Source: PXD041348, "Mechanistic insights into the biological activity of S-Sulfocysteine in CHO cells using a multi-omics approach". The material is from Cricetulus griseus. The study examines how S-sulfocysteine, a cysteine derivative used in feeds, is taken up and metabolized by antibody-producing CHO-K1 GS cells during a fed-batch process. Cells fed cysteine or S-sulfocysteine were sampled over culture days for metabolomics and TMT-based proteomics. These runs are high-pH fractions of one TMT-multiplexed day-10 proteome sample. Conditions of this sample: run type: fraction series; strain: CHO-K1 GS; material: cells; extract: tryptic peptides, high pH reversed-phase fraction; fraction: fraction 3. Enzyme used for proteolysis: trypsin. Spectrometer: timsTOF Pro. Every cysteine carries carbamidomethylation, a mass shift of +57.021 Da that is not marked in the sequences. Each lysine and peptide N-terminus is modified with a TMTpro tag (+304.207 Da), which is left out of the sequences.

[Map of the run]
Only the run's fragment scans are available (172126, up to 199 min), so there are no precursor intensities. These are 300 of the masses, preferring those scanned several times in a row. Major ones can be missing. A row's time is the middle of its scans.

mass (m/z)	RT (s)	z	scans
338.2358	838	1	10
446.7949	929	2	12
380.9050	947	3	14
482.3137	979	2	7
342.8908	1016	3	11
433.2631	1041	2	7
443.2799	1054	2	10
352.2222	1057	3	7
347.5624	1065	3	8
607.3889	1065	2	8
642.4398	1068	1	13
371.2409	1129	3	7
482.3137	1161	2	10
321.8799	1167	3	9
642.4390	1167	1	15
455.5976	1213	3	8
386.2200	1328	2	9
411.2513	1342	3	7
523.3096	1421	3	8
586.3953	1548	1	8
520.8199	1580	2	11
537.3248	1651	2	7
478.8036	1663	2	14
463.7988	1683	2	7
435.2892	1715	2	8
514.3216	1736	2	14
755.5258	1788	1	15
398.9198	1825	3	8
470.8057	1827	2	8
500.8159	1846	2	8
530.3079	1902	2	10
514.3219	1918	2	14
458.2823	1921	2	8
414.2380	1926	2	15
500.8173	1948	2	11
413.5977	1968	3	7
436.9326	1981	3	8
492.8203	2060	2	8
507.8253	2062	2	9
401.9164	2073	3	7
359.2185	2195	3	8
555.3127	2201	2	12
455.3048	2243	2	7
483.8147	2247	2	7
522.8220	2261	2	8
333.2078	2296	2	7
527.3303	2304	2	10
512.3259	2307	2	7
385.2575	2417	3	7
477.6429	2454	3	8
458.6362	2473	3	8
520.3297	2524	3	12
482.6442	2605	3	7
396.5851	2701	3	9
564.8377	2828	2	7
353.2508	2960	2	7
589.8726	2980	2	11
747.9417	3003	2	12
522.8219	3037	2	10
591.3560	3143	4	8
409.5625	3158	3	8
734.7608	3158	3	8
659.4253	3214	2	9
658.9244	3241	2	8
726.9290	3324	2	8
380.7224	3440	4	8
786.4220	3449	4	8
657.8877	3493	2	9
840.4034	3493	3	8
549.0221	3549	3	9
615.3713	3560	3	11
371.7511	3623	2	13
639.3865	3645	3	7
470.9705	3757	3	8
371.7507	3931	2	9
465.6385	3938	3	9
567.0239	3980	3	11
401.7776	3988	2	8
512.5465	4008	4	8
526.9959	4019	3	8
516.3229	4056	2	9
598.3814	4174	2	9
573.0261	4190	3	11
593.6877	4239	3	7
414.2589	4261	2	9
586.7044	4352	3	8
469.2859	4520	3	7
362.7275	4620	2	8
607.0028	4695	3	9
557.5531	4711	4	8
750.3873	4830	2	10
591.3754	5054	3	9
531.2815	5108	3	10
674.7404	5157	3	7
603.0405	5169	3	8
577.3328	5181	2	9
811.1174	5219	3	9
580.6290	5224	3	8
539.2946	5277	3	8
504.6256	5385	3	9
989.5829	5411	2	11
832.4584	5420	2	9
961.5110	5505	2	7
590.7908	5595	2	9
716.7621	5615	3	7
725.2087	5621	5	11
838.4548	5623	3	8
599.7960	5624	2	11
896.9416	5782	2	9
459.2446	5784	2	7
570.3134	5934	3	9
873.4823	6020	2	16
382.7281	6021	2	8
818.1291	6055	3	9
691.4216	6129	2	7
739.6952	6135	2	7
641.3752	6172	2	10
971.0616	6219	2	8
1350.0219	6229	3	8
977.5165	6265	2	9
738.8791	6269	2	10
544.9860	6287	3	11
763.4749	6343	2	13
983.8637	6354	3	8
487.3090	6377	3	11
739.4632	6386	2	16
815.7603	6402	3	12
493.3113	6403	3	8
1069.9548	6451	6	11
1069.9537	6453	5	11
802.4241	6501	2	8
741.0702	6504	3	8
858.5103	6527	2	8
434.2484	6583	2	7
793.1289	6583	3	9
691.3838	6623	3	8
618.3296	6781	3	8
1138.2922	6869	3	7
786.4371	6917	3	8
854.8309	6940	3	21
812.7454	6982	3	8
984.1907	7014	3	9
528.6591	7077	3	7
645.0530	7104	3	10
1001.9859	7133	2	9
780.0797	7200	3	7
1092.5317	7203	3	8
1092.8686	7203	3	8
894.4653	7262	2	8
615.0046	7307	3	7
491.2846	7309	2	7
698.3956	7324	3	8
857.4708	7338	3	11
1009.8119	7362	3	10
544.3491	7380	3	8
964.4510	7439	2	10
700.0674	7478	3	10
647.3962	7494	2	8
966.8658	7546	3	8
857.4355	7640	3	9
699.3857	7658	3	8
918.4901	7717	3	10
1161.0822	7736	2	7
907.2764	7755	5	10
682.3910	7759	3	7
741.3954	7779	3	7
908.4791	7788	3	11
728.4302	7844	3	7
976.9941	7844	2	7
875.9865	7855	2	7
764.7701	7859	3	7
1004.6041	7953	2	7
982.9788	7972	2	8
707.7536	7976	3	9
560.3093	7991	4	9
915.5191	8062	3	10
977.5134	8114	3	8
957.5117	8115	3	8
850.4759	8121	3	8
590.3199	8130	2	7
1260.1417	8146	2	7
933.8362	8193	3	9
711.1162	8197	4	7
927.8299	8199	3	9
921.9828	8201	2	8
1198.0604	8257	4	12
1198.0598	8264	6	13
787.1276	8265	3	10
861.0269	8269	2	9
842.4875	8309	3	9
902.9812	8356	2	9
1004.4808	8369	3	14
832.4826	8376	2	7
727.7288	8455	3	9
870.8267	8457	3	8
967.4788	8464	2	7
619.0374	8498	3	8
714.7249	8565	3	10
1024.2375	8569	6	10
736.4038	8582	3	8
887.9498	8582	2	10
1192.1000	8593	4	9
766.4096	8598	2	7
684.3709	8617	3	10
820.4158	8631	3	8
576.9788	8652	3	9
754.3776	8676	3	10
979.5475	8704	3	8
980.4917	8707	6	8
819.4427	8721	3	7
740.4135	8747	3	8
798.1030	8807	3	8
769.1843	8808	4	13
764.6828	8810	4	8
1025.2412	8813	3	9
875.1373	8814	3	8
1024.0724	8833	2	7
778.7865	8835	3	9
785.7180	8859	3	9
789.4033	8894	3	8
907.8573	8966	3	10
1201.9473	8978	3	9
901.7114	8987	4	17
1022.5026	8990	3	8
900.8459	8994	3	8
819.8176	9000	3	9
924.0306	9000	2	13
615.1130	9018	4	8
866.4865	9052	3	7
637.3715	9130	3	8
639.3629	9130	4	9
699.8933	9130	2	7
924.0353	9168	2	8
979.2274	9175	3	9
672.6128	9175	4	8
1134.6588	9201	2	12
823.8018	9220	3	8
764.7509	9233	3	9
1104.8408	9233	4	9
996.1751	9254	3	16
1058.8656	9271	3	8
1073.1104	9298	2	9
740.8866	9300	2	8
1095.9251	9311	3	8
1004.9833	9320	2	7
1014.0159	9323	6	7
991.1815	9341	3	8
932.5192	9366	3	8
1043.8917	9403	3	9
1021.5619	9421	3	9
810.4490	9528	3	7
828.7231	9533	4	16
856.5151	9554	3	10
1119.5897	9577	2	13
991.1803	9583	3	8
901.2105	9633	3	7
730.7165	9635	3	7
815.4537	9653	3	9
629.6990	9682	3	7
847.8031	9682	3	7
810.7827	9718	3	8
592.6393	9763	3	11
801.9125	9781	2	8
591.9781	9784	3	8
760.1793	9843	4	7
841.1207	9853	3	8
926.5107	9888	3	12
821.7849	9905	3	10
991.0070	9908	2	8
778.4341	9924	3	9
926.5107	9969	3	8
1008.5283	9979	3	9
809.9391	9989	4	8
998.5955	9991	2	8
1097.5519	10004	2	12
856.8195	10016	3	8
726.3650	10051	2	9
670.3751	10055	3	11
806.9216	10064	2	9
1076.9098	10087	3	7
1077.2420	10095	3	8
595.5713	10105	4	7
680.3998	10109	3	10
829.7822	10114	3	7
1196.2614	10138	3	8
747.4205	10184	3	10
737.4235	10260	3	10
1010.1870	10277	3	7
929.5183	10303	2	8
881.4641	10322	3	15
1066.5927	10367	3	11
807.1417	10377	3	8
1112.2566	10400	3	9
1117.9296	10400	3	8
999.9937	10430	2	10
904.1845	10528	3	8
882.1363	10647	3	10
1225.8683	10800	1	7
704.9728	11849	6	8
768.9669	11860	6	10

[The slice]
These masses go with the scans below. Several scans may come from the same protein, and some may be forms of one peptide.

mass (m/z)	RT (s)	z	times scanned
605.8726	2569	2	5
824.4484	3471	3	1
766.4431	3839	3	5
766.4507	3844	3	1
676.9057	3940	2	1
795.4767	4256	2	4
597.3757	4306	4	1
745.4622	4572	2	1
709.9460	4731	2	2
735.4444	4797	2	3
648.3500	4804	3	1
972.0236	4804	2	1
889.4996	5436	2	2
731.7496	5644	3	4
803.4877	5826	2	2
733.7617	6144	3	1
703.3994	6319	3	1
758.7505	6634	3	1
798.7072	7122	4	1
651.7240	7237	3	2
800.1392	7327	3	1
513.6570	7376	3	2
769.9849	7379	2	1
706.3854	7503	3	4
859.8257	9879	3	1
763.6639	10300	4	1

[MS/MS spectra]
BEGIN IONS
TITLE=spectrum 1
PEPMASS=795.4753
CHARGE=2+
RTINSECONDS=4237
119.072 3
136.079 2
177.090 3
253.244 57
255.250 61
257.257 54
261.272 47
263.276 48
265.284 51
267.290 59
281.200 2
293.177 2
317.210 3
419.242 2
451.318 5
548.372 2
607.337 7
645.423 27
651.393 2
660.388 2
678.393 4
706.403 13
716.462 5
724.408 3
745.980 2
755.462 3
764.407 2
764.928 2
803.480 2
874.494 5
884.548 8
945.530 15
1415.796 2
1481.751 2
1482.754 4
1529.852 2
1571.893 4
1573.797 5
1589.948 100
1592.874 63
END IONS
Ranking:
1) ASGSVPAAPPK - fairly confident, 85%
Labelled peaks: y1 = 451.318 | y2 = 548.372 | b4 = 607.337 | y3 = 645.423 | b5 = 706.403 | y4 = 716.462 | b7 = 874.494 | y6 = 884.548 | b8 = 945.530 | precursor = 1589.948

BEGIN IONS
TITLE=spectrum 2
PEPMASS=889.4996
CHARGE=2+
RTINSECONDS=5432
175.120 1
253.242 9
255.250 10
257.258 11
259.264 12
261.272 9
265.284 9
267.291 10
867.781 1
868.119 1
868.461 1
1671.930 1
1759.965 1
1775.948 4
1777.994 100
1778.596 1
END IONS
Ranking:
1) ATSPSTLVSTGPISR - tentative, 60%
Labelled peaks: y1 = 175.120 | precursor = 1777.994

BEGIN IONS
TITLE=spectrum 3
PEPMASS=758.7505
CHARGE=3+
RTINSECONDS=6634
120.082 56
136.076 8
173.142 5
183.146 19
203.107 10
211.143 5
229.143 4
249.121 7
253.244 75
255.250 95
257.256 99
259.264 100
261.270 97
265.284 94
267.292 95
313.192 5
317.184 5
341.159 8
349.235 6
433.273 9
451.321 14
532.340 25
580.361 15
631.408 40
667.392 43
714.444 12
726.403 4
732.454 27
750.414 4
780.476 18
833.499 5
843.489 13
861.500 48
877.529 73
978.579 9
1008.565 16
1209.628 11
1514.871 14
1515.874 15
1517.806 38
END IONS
Ranking:
1) QVVTEFNSSTPLSEK - confident, 99%
Labelled peaks: immonium F = 120.082 | b1 = 433.273 | y1 = 451.321 | b2 = 532.340 | y2 = 580.361 | b3 = 631.408 | y3 = 667.392 | b4-H2O = 714.444 | b4 = 732.454 | y4 = 780.476 | a5 = 833.499 | b5-H2O = 843.489 | b5 = 861.500 | y5 = 877.529 | y6 = 978.579 | b6 = 1008.565

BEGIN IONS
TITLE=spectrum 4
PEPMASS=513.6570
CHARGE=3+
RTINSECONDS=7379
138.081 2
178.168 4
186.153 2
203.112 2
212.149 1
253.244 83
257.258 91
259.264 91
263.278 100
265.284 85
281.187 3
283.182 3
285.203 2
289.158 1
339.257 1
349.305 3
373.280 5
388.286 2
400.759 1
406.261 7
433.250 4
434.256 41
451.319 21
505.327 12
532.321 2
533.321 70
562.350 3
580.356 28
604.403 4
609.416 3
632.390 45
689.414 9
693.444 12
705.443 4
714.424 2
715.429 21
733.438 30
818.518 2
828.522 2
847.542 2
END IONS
Ranking:
1) EVVTLLEK - confident, 99%
Labelled peaks: a1 = 406.261 | b1 = 434.256 | y1 = 451.319 | a2 = 505.327 | b2 = 533.321 | y2-H2O = 562.350 | y2 = 580.356 | a3 = 604.403 | b3 = 632.390 | y3 = 693.444 | a4 = 705.443 | b4-H2O = 715.429 | b4 = 733.438 | b5-H2O = 828.522

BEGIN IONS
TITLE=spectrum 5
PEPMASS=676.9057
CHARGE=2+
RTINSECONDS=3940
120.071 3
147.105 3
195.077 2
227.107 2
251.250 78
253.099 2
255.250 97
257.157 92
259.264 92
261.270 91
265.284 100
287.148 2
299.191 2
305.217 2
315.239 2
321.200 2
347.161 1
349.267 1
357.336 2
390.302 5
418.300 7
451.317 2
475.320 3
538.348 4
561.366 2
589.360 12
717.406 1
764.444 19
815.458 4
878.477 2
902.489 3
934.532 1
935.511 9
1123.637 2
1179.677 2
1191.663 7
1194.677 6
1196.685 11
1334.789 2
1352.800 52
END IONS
Ranking:
1) IGNPESK - fairly confident, 90%
Labelled peaks: a1 = 390.302 | b1 = 418.300 | y1 = 451.317 | b2 = 475.320 | y2 = 538.348 | a3 = 561.366 | b3 = 589.360 | y4 = 764.444 | b5 = 815.458 | y5 = 878.477 | b6 = 902.489 | y6 = 935.511 | precursor = 1352.800

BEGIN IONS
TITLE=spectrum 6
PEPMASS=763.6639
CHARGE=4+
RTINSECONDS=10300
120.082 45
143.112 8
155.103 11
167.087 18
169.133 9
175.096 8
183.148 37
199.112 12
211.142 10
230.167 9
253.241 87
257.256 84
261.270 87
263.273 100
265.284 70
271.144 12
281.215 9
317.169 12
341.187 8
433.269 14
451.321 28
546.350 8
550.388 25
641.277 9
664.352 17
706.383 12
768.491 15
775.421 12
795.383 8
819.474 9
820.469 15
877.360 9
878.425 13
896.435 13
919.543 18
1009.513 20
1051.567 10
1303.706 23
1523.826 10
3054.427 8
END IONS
Ranking:
1) ETEMTLPIAMDLVPPEDMALVK - fairly confident, 90%
Labelled peaks: y1 = 451.321 | y2 = 550.388 | b3 = 664.352 | b4 = 795.383 | b5-H2O = 878.425 | b5 = 896.435 | b6 = 1009.513 | y9 = 1303.706

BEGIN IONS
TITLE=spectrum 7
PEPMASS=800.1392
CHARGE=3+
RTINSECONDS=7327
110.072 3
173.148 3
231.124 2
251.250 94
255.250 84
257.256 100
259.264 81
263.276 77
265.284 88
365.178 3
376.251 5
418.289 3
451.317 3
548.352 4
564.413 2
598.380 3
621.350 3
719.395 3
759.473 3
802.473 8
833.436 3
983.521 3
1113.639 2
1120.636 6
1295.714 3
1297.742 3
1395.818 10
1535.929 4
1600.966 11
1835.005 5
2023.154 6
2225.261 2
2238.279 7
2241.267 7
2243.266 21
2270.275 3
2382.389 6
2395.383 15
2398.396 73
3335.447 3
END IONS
Ranking:
1) APELTDELKNDLK - fairly confident, 90%
Labelled peaks: b1 = 376.251 | y1 = 451.317 | b11 = 1835.005 | y12 = 2023.154 | precursor = 2398.396

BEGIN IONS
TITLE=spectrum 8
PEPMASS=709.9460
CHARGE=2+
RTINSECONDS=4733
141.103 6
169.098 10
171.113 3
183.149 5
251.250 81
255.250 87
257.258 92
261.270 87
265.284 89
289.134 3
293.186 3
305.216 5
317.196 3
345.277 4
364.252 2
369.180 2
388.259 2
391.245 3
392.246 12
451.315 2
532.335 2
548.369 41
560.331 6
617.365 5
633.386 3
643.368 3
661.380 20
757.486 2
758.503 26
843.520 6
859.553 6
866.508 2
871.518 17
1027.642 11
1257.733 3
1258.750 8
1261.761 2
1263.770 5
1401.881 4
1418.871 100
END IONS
Ranking:
1) SPATPLPK - confident, 99%
Labelled peaks: a1 = 364.252 | b1 = 392.246 | y1 = 451.315 | a3 = 532.335 | y2 = 548.369 | b3 = 560.331 | a4 = 633.386 | b4-H2O = 643.368 | b4 = 661.380 | y4 = 758.503 | a6 = 843.520 | y5 = 859.553 | b6 = 871.518 | y7 = 1027.642 | precursor = 1418.871

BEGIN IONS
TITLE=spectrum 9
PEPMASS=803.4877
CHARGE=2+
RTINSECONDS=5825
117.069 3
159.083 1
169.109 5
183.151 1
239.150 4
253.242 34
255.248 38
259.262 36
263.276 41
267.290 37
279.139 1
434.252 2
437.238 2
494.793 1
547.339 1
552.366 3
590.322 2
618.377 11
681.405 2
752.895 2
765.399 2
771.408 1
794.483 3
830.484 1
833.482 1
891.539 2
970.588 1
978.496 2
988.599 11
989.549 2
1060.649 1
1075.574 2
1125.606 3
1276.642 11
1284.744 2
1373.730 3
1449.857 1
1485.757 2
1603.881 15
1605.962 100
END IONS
Ranking:
1) EIAPPIETK - fairly confident, 90%
Labelled peaks: b1 = 434.252 | y6^2 = 494.793 | b2 = 547.339 | y2 = 552.366 | b3 = 618.377 | y3 = 681.405 | y4 = 794.483 | y5 = 891.539 | y6-H2O = 970.588 | y6 = 988.599 | precursor = 1605.962

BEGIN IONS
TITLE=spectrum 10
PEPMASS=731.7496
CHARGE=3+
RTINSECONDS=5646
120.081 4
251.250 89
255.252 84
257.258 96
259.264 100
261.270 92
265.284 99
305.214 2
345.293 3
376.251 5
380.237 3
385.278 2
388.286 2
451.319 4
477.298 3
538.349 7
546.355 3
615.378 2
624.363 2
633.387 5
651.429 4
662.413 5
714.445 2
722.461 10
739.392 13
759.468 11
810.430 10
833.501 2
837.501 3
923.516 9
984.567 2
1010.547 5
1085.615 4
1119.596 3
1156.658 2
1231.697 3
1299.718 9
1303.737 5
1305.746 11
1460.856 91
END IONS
Ranking:
1) AAVSVTGNDITTPPNK - fairly confident, 90%
Labelled peaks: tag ion = 305.214 | b1 = 376.251 | y4^2 = 380.237 | y1 = 451.319 | b3 = 546.355 | b4-H2O = 615.378 | b4 = 633.387 | y3 = 662.413 | b5-H2O = 714.445 | y4 = 759.468 | b6 = 833.501 | b9 = 1119.596
Apparently also in the isolation window: ATFDAISK, charge 2, m/z 730.93; its peaks: b2 = 477.298 | y2 = 538.349 | b3 = 624.363 | b4 = 739.392 | b5 = 810.430 | y5 = 837.501 | b6 = 923.516 | y6 = 984.567 | b7 = 1010.547 | y7 = 1085.615

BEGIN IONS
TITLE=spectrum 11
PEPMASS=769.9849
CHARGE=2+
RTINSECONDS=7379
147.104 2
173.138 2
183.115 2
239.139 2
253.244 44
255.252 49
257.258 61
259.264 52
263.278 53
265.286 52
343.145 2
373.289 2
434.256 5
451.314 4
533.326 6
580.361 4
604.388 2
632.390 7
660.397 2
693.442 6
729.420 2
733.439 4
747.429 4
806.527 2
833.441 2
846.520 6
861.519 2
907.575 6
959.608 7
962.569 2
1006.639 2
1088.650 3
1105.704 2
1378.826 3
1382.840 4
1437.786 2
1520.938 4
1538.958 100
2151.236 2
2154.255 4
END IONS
The same neutral mass as scan 4, in a different charge state and at about the same time. Shared peaks include that scan's b1, b2, b3, b4, y1, y2 and y3.
Ranking:
1) EVVTLLEK - fairly confident, 90%
Labelled peaks: b1 = 434.256 | y1 = 451.314 | b2 = 533.326 | y2 = 580.361 | a3 = 604.388 | b3 = 632.390 | y3 = 693.442 | b4 = 733.439 | y4 = 806.527 | b5 = 846.520 | y5 = 907.575 | b6 = 959.608 | y6 = 1006.639 | b7 = 1088.650 | y7 = 1105.704 | precursor = 1538.958

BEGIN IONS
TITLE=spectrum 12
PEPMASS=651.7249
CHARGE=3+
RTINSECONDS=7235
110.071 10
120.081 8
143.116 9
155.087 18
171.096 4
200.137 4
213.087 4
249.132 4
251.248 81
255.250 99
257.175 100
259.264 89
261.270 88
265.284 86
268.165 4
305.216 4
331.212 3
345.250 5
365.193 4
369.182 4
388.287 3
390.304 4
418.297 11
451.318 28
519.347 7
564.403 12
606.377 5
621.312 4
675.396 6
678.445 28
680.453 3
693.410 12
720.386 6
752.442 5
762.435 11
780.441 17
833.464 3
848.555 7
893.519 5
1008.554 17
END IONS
Ranking:
1) LTSSSIDPGLNIK - confident, 99%
Labelled peaks: int. PGL = 268.165 | tag ion = 305.216 | y3-NH3^2 = 331.212 | a1 = 390.304 | b1 = 418.297 | y1 = 451.318 | b2 = 519.347 | y2 = 564.403 | b3 = 606.377 | b4-H2O = 675.396 | y3 = 678.445 | b4 = 693.410 | a5 = 752.442 | b5-H2O = 762.435 | b5 = 780.441 | y5 = 848.555 | b6 = 893.519 | b7 = 1008.554

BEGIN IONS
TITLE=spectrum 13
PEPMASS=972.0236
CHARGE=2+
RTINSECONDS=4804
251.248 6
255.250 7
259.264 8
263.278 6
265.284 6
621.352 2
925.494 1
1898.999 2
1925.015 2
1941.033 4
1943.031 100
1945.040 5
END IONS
Ranking:
1) NTTPTGAAPPVGMTAPR - tentative, 60%
Labelled peaks: b3 = 621.352 | y9 = 925.494 | precursor = 1943.031

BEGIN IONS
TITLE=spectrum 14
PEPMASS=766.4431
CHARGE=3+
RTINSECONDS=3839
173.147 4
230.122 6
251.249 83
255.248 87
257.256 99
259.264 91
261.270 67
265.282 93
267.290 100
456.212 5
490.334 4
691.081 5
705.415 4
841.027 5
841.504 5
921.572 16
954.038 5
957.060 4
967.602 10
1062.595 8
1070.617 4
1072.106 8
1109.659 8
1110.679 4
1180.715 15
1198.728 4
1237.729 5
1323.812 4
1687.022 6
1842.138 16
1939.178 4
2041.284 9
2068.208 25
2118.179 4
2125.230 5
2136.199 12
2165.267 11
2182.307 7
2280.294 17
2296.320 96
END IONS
Ranking:
1) KTEAAATAGKPEPN - leaning, 70%
Labelled peaks: y4 = 456.212 | b9^2 = 705.415 | b10^2 = 921.572 | b3 = 967.602 | b5 = 1109.659 | b6 = 1180.715 | b10 = 1842.138 | b11 = 1939.178 | b12 = 2068.208 | b13 = 2165.267

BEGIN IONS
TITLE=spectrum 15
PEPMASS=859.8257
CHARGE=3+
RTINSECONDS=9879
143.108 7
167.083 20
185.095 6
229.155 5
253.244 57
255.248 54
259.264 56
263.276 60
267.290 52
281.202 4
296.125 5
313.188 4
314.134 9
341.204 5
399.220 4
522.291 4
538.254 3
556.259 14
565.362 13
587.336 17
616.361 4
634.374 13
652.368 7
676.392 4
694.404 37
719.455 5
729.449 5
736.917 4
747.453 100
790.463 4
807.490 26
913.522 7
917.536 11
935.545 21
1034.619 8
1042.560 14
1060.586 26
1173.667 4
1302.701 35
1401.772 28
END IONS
Ranking:
1) DITLPSELEVAAVQIENK - confident, 99%
Labelled peaks: int. PSE-H2O = 296.125 | int. PSE = 314.134 | int. TLPS = 399.220 | int. PSELE = 556.259 | y2 = 565.362 | b3-H2O = 616.361 | b3 = 634.374 | y3-H2O = 676.392 | y3 = 694.404 | b4-H2O = 729.449 | b4 = 747.453 | y4-NH3 = 790.463 | y4 = 807.490 | b6-H2O = 913.522 | y5-H2O = 917.536 | y5 = 935.545 | y6 = 1034.619 | b7-H2O = 1042.560 | b7 = 1060.586 | b8 = 1173.667 | b9 = 1302.701 | b10 = 1401.772

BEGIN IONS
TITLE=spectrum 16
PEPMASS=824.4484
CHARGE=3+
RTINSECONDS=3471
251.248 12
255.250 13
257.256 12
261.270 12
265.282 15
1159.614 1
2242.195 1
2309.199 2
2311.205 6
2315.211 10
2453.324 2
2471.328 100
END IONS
Ranking:
1) SGLSGTRPQVSSESSQQK - tentative, 60%
Labelled peaks: precursor = 2471.328

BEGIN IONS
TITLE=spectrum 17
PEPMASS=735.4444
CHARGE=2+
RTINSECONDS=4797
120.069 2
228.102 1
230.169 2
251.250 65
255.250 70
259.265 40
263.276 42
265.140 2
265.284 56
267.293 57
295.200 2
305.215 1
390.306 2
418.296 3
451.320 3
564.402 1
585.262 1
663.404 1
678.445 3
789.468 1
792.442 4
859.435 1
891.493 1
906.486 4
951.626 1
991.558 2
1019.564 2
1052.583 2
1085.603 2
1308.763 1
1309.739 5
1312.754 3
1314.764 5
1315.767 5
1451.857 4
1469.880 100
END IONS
Ranking:
1) IGSTENIK - fairly confident, 90%
Labelled peaks: tag ion = 305.215 | a1 = 390.306 | b1 = 418.296 | y1 = 451.320 | y2 = 564.402 | b4 = 663.404 | y3 = 678.445 | y4-H2O = 789.468 | b5 = 792.442 | y5-NH3 = 891.493 | b6 = 906.486 | b7 = 1019.564 | y7 = 1052.583 | precursor = 1469.880

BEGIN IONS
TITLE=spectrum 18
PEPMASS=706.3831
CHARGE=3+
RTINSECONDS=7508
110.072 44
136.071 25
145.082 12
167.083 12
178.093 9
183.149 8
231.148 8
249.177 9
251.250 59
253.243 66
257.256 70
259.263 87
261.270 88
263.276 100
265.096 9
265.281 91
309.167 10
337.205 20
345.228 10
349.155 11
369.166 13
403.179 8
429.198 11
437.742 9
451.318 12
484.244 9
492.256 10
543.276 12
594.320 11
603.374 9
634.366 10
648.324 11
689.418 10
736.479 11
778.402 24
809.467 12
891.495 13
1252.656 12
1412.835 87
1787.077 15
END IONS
Ranking:
1) GMTPSLETEMTLAK - fairly confident, 90%
Labelled peaks: y1 = 451.318 | b3 = 594.320 | y4 = 736.479 | b5 = 778.402 | b6 = 891.495

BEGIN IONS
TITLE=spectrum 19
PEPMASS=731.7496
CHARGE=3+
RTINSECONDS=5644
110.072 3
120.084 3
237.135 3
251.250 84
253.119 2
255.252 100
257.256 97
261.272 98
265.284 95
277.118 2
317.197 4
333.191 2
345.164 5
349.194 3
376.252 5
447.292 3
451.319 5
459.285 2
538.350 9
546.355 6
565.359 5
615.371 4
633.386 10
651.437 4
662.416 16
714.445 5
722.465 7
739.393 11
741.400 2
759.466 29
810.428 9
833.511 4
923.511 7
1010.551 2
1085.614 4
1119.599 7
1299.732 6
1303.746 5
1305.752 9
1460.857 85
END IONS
The same precursor as scan 10 and at about the same time. Shared peaks include scan 10's b1, b3, b4, b6, b9, y1, y3 and y4.
Ranking:
1) AAVSVTGNDITTPPNK - fairly confident, 90%
Labelled peaks: b1 = 376.252 | b2 = 447.292 | y1 = 451.319 | b3 = 546.355 | y2 = 565.359 | b4-H2O = 615.371 | b4 = 633.386 | y3 = 662.416 | b5-H2O = 714.445 | y4 = 759.466 | b6 = 833.511 | b9 = 1119.599
Apparently also in the isolation window: ATFDAISK, charge 2, m/z 730.93; its peaks: y2 = 538.350 | y3 = 651.437 | b4 = 739.393 | b5 = 810.428 | b6 = 923.511 | b7 = 1010.551 | y7 = 1085.614

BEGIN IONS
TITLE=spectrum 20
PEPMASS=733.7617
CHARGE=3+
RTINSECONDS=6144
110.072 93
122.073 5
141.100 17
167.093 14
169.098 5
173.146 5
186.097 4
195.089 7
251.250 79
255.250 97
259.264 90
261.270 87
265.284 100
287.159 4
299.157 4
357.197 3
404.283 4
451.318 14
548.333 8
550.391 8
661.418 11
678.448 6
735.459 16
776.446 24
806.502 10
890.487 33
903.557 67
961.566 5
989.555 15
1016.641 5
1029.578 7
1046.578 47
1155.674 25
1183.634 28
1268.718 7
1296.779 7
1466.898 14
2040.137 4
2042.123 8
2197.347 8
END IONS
Ranking:
1) VGSLDNVGHLPAGGAVK - confident, 99%
Labelled peaks: immonium H = 110.072 | b1 = 404.283 | y1 = 451.318 | b3 = 548.333 | y2 = 550.391 | b4 = 661.418 | y4 = 678.448 | y5 = 735.459 | b5 = 776.446 | y6 = 806.502 | b6 = 890.487 | y7 = 903.557 | a7 = 961.566 | b7 = 989.555 | y8 = 1016.641 | b8 = 1046.578 | b9 = 1183.634

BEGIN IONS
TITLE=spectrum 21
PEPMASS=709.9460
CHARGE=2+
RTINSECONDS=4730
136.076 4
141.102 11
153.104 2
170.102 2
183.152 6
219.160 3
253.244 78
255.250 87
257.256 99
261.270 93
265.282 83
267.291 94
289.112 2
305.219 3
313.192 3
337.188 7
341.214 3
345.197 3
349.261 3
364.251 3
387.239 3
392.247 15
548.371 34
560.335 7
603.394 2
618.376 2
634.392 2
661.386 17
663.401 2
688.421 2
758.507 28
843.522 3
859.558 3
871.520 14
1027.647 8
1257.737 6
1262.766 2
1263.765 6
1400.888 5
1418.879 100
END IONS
The same precursor as scan 8 and at about the same time. The peaks in common include scan 8's b1, b3, b4, b6, y2, y4, y5 and y7.
Ranking:
1) SPATPLPK - confident, 98%
Labelled peaks: a1 = 364.251 | b1 = 392.247 | y2 = 548.371 | b3 = 560.335 | b4 = 661.386 | y4 = 758.507 | a6 = 843.522 | y5 = 859.558 | b6 = 871.520 | y7 = 1027.647 | precursor = 1418.879

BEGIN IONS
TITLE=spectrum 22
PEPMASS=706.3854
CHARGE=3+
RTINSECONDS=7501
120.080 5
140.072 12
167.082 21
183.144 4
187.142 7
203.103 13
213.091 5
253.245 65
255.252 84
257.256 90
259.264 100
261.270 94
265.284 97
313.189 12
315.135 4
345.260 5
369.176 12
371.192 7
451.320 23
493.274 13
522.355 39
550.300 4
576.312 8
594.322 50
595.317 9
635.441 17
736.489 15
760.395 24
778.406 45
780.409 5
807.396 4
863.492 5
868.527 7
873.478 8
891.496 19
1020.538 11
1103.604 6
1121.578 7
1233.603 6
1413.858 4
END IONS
Same precursor as scan 18 and at about the same time. Recurring here: scan 18's b3, b5, b6, y1 and y4.
Ranking:
1) GMTPSLETEMTLAK - confident, 99%
Labelled peaks: y1 = 451.320 | b2 = 493.274 | y2 = 522.355 | b3-H2O = 576.312 | b3 = 594.322 | y3 = 635.441 | y4 = 736.489 | b5-H2O = 760.395 | b5 = 778.406 | a6 = 863.492 | b6-H2O = 873.478 | b6 = 891.496 | b7 = 1020.538 | b8 = 1121.578

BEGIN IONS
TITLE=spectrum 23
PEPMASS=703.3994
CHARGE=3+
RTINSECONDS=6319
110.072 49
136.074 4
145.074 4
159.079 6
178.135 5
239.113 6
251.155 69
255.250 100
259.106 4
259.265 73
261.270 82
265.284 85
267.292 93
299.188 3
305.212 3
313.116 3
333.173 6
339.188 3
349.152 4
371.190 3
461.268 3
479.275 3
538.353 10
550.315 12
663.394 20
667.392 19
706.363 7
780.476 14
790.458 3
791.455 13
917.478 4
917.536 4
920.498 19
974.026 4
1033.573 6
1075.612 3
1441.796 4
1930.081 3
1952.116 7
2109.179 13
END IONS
Ranking:
1) SSALQEIGTHLESK - confident, 99%
Labelled peaks: immonium H = 110.072 | tag ion = 305.212 | int. LQE = 371.190 | b2-H2O = 461.268 | b2 = 479.275 | y2 = 538.353 | b3 = 550.315 | b4 = 663.394 | y3 = 667.392 | y4 = 780.476 | b5 = 791.455 | y5 = 917.536 | b6 = 920.498 | b7 = 1033.573 | y7 = 1075.612 | b11 = 1441.796

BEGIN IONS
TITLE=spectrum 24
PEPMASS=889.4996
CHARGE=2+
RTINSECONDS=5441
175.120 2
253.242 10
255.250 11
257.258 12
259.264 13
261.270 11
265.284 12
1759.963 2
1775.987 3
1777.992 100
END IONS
Ranking:
1) ATSPSTLVSTGPISR - tentative, 60%
Labelled peaks: y1 = 175.120 | precursor = 1777.992

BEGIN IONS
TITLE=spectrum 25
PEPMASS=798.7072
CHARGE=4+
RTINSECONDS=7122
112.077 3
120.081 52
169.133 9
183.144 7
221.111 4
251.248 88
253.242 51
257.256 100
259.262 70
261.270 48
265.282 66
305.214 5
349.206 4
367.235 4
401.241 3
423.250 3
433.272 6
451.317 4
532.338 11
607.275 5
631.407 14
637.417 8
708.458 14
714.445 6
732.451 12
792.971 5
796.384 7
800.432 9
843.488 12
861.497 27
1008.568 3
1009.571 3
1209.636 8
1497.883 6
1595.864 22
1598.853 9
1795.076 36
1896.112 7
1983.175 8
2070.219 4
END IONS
Compared with scan 3, this peptide measures about 917.57 Da heavier. The peaks in common include scan 3's b1, b2, b3, b4, b5, b6 and y1. Moved by the same mass: that scan's y5 to 1795.076 (y11 here), y6 to 1896.112 (y12 here).
Ranking:
1) QVVTEFNSSTPLSEKEVASVK - confident, 99%
Labelled peaks: immonium F = 120.081 | tag ion = 305.214 | b1 = 433.272 | y1 = 451.317 | b2 = 532.338 | b3 = 631.407 | y3 = 637.417 | y4 = 708.458 | b4-H2O = 714.445 | b4 = 732.451 | y9^2 = 792.971 | b5-H2O = 843.488 | b5 = 861.497 | b6 = 1008.568 | b6+i = 1009.571 | b8 = 1209.636 | y11 = 1795.076 | y12 = 1896.112 | y13 = 1983.175

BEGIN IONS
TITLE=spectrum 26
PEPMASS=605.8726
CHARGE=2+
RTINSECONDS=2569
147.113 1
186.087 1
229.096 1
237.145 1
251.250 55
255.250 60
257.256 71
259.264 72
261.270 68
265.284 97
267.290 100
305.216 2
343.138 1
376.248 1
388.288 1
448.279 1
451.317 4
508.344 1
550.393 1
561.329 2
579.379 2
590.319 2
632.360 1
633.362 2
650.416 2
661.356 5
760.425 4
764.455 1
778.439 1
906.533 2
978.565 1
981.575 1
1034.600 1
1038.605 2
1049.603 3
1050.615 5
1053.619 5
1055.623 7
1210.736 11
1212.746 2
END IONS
Ranking:
1) AANAAGK - fairly confident, 90%
Labelled peaks: b1 = 376.248 | y1 = 451.317 | y2 = 508.344 | b3 = 561.329 | y3 = 579.379 | b4 = 632.360 | y4 = 650.416 | b6 = 760.425 | y5 = 764.455 | precursor = 1210.736

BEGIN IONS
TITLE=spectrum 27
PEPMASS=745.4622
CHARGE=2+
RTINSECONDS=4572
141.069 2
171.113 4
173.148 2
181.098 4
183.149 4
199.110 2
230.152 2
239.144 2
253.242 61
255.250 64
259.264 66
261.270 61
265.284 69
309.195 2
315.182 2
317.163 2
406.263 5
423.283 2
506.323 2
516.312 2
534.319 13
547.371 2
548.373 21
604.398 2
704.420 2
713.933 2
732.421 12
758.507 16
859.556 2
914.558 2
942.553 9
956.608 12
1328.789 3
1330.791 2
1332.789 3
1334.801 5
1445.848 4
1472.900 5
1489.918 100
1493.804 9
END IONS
Ranking:
1) TQPTPLPK - confident, 99%
Labelled peaks: b1 = 406.263 | a2 = 506.323 | b2-H2O = 516.312 | b2 = 534.319 | y2 = 548.373 | a4 = 704.420 | b4 = 732.421 | y4 = 758.507 | y5 = 859.556 | a6 = 914.558 | b6 = 942.553 | y6 = 956.608 | precursor = 1489.918

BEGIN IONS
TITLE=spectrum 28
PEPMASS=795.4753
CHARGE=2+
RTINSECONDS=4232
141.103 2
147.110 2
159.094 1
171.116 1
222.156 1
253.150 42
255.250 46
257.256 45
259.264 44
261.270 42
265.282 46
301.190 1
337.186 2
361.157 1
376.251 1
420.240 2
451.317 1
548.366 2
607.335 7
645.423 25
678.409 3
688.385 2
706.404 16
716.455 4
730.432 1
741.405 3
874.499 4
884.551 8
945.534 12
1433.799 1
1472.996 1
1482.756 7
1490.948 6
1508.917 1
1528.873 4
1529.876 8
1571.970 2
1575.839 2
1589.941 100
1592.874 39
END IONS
Same precursor as scan 1 and at about the same time. Shared peaks include scan 1's b5, b7, b8, y1, y2, y3, y4 and y6.
Ranking:
1) ASGSVPAAPPK - confident, 99%
Labelled peaks: b1 = 376.251 | y1 = 451.317 | y2 = 548.366 | b4 = 607.335 | y3 = 645.423 | a5 = 678.409 | b5-H2O = 688.385 | b5 = 706.404 | y4 = 716.455 | b7 = 874.499 | y6 = 884.551 | b8 = 945.534 | precursor = 1589.941

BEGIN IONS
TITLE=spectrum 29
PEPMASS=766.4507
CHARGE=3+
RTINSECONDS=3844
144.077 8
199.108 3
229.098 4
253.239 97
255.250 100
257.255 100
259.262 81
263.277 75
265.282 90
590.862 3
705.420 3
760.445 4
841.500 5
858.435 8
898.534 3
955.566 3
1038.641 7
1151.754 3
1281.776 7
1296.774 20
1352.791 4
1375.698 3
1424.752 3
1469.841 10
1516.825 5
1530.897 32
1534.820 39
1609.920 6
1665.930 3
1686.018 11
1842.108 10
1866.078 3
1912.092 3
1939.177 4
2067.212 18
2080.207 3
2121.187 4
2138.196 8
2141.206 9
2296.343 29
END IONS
Ranking:
1) KTEAAATAGKPEPN - tentative, 45%
Labelled peaks: b6^2 = 590.862 | b9^2 = 705.420 | precursor-H2O^3 = 760.445 | b4 = 1038.641 | b7 = 1281.776 | b8 = 1352.791 | b10 = 1842.108 | b11 = 1939.177

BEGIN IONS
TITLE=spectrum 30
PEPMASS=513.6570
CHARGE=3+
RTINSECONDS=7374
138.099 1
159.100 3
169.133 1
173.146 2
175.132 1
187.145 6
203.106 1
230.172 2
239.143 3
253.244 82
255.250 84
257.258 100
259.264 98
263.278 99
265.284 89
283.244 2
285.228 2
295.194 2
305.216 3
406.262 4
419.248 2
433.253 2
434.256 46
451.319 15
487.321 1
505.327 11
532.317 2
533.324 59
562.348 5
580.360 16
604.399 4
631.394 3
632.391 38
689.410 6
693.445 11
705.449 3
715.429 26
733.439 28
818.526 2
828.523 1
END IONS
Same precursor as scan 4 and at about the same time. Recurring here: scan 4's b1, b2, b3, b4, y1, y2 and y3.
Ranking:
1) EVVTLLEK - confident, 99%
Labelled peaks: tag ion = 305.216 | a1 = 406.262 | b1 = 434.256 | y1 = 451.319 | a2 = 505.327 | b2 = 533.324 | y2-H2O = 562.348 | y2 = 580.360 | a3 = 604.399 | b3 = 632.391 | y3 = 693.445 | a4 = 705.449 | b4-H2O = 715.429 | b4 = 733.439

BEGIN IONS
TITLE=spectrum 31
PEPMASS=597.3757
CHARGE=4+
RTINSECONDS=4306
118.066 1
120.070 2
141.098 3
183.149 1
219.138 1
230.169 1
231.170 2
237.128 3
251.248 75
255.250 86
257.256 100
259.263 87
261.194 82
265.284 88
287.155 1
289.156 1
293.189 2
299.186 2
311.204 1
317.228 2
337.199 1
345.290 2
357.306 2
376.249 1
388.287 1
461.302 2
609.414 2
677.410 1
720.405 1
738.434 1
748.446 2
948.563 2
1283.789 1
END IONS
Ranking:
1) DGKPKPITDAK - tentative, 60%
Labelled peaks: y4 = 738.434 | y6 = 948.563

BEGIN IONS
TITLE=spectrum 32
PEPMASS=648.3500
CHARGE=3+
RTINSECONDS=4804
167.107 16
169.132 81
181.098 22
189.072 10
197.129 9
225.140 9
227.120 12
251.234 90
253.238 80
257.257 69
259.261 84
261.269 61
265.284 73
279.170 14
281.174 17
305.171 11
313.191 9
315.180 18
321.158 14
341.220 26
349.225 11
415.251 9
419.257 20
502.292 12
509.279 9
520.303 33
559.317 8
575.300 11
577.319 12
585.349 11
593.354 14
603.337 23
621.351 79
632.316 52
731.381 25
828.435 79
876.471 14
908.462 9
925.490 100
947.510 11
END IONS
Ranking:
1) NTTPTGAAPPVGMTAPR - confident, 99%
Labelled peaks: b1 = 419.257 | b2-H2O = 502.292 | b2 = 520.303 | y5 = 575.300 | a3 = 593.354 | b3-H2O = 603.337 | b3 = 621.351 | y6 = 632.316 | y7 = 731.381 | y8 = 828.435 | b6 = 876.471 | y9-NH3 = 908.462 | y9 = 925.490 | b7 = 947.510

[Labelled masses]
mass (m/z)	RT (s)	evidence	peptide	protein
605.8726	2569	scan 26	AANAAGK	Dnttip2
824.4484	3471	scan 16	SGLSGTRPQVSSESSQQK (uncertain)	Dnttip2, if the peptide is right
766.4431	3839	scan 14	KTEAAATAGKPEPN (uncertain)	Microtubule-associated protein (A0A061I677), if the peptide is right
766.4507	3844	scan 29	KTEAAATAGKPEPN (only a guess)	Microtubule-associated protein (A0A061I677), if the peptide is right
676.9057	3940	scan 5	IGNPESK	Microtubule-associated protein (A0A061I677)
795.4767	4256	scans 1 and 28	ASGSVPAAPPK	Microtubule-associated protein (A0A061I677)
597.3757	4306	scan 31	DGKPKPITDAK (uncertain)	Microtubule-associated protein (A0A061I677), if the peptide is right
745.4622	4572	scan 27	TQPTPLPK	Microtubule-associated protein (A0A061I677)
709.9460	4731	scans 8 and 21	SPATPLPK	Microtubule-associated protein (A0A061I677)
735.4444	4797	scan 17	IGSTENIK	Microtubule-associated protein (A0A061I677)
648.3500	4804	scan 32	NTTPTGAAPPVGMTAPR	Microtubule-associated protein (A0A061I677)
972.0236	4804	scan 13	NTTPTGAAPPVGMTAPR (uncertain)	Microtubule-associated protein (A0A061I677), if the peptide is right
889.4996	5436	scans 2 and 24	ATSPSTLVSTGPISR (uncertain)	Microtubule-associated protein (A0A061I677), if the peptide is right
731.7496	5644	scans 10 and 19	AAVSVTGNDITTPPNK	Microtubule-associated protein (A0A061I677)
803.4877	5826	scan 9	EIAPPIETK	Microtubule-associated protein (A0A061I677)
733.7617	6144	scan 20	VGSLDNVGHLPAGGAVK	Microtubule-associated protein (A0A061I677)
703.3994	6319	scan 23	SSALQEIGTHLESK	Dnttip2
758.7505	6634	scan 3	QVVTEFNSSTPLSEK	Microtubule-associated protein (A0A061I677)
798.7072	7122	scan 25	QVVTEFNSSTPLSEKEVASVK	Microtubule-associated protein (A0A061I677)
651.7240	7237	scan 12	LTSSSIDPGLNIK	Dnttip2
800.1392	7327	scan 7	APELTDELKNDLK	Dnttip2
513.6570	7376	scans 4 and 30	EVVTLLEK	Microtubule-associated protein (A0A061I677)
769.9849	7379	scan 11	EVVTLLEK	Microtubule-associated protein (A0A061I677)
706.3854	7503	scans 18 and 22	GMTPSLETEMTLAK	Microtubule-associated protein (A0A061I677)
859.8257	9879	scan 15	DITLPSELEVAAVQIENK	Microtubule-associated protein (A0A061I677)
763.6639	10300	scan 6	ETEMTLPIAMDLVPPEDMALVK	Microtubule-associated protein (A0A061I677)

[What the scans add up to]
- Scans 1, 3, 4, 5, 6, 8, 9, 10, 11, 15, 17, 18, 19, 20, 21, 22, 25, 27, 28, 30 and 32: 15 peptides of Microtubule-associated protein (H671_4g12678, A0A061I677). These scans cover residues 62-68, 360-381, 440-462, 482-510, 545-562, 642-657, 685-692, 710-720, 791-798, 838-854, 905-912 and 1037-1053 of its 1118 residues. Scans 2, 13, 14, 24, 29 and 31 may belong here too.
- Scans 7, 12, 23 and 26: 4 peptides of Deoxynucleotidyltransferase terminal-interacting protein 2 (Dnttip2, G3IG95). These scans cover residues 24-37, 561-573, 652-664 and 742-748 of its 758 residues. Scan 16 may belong here too.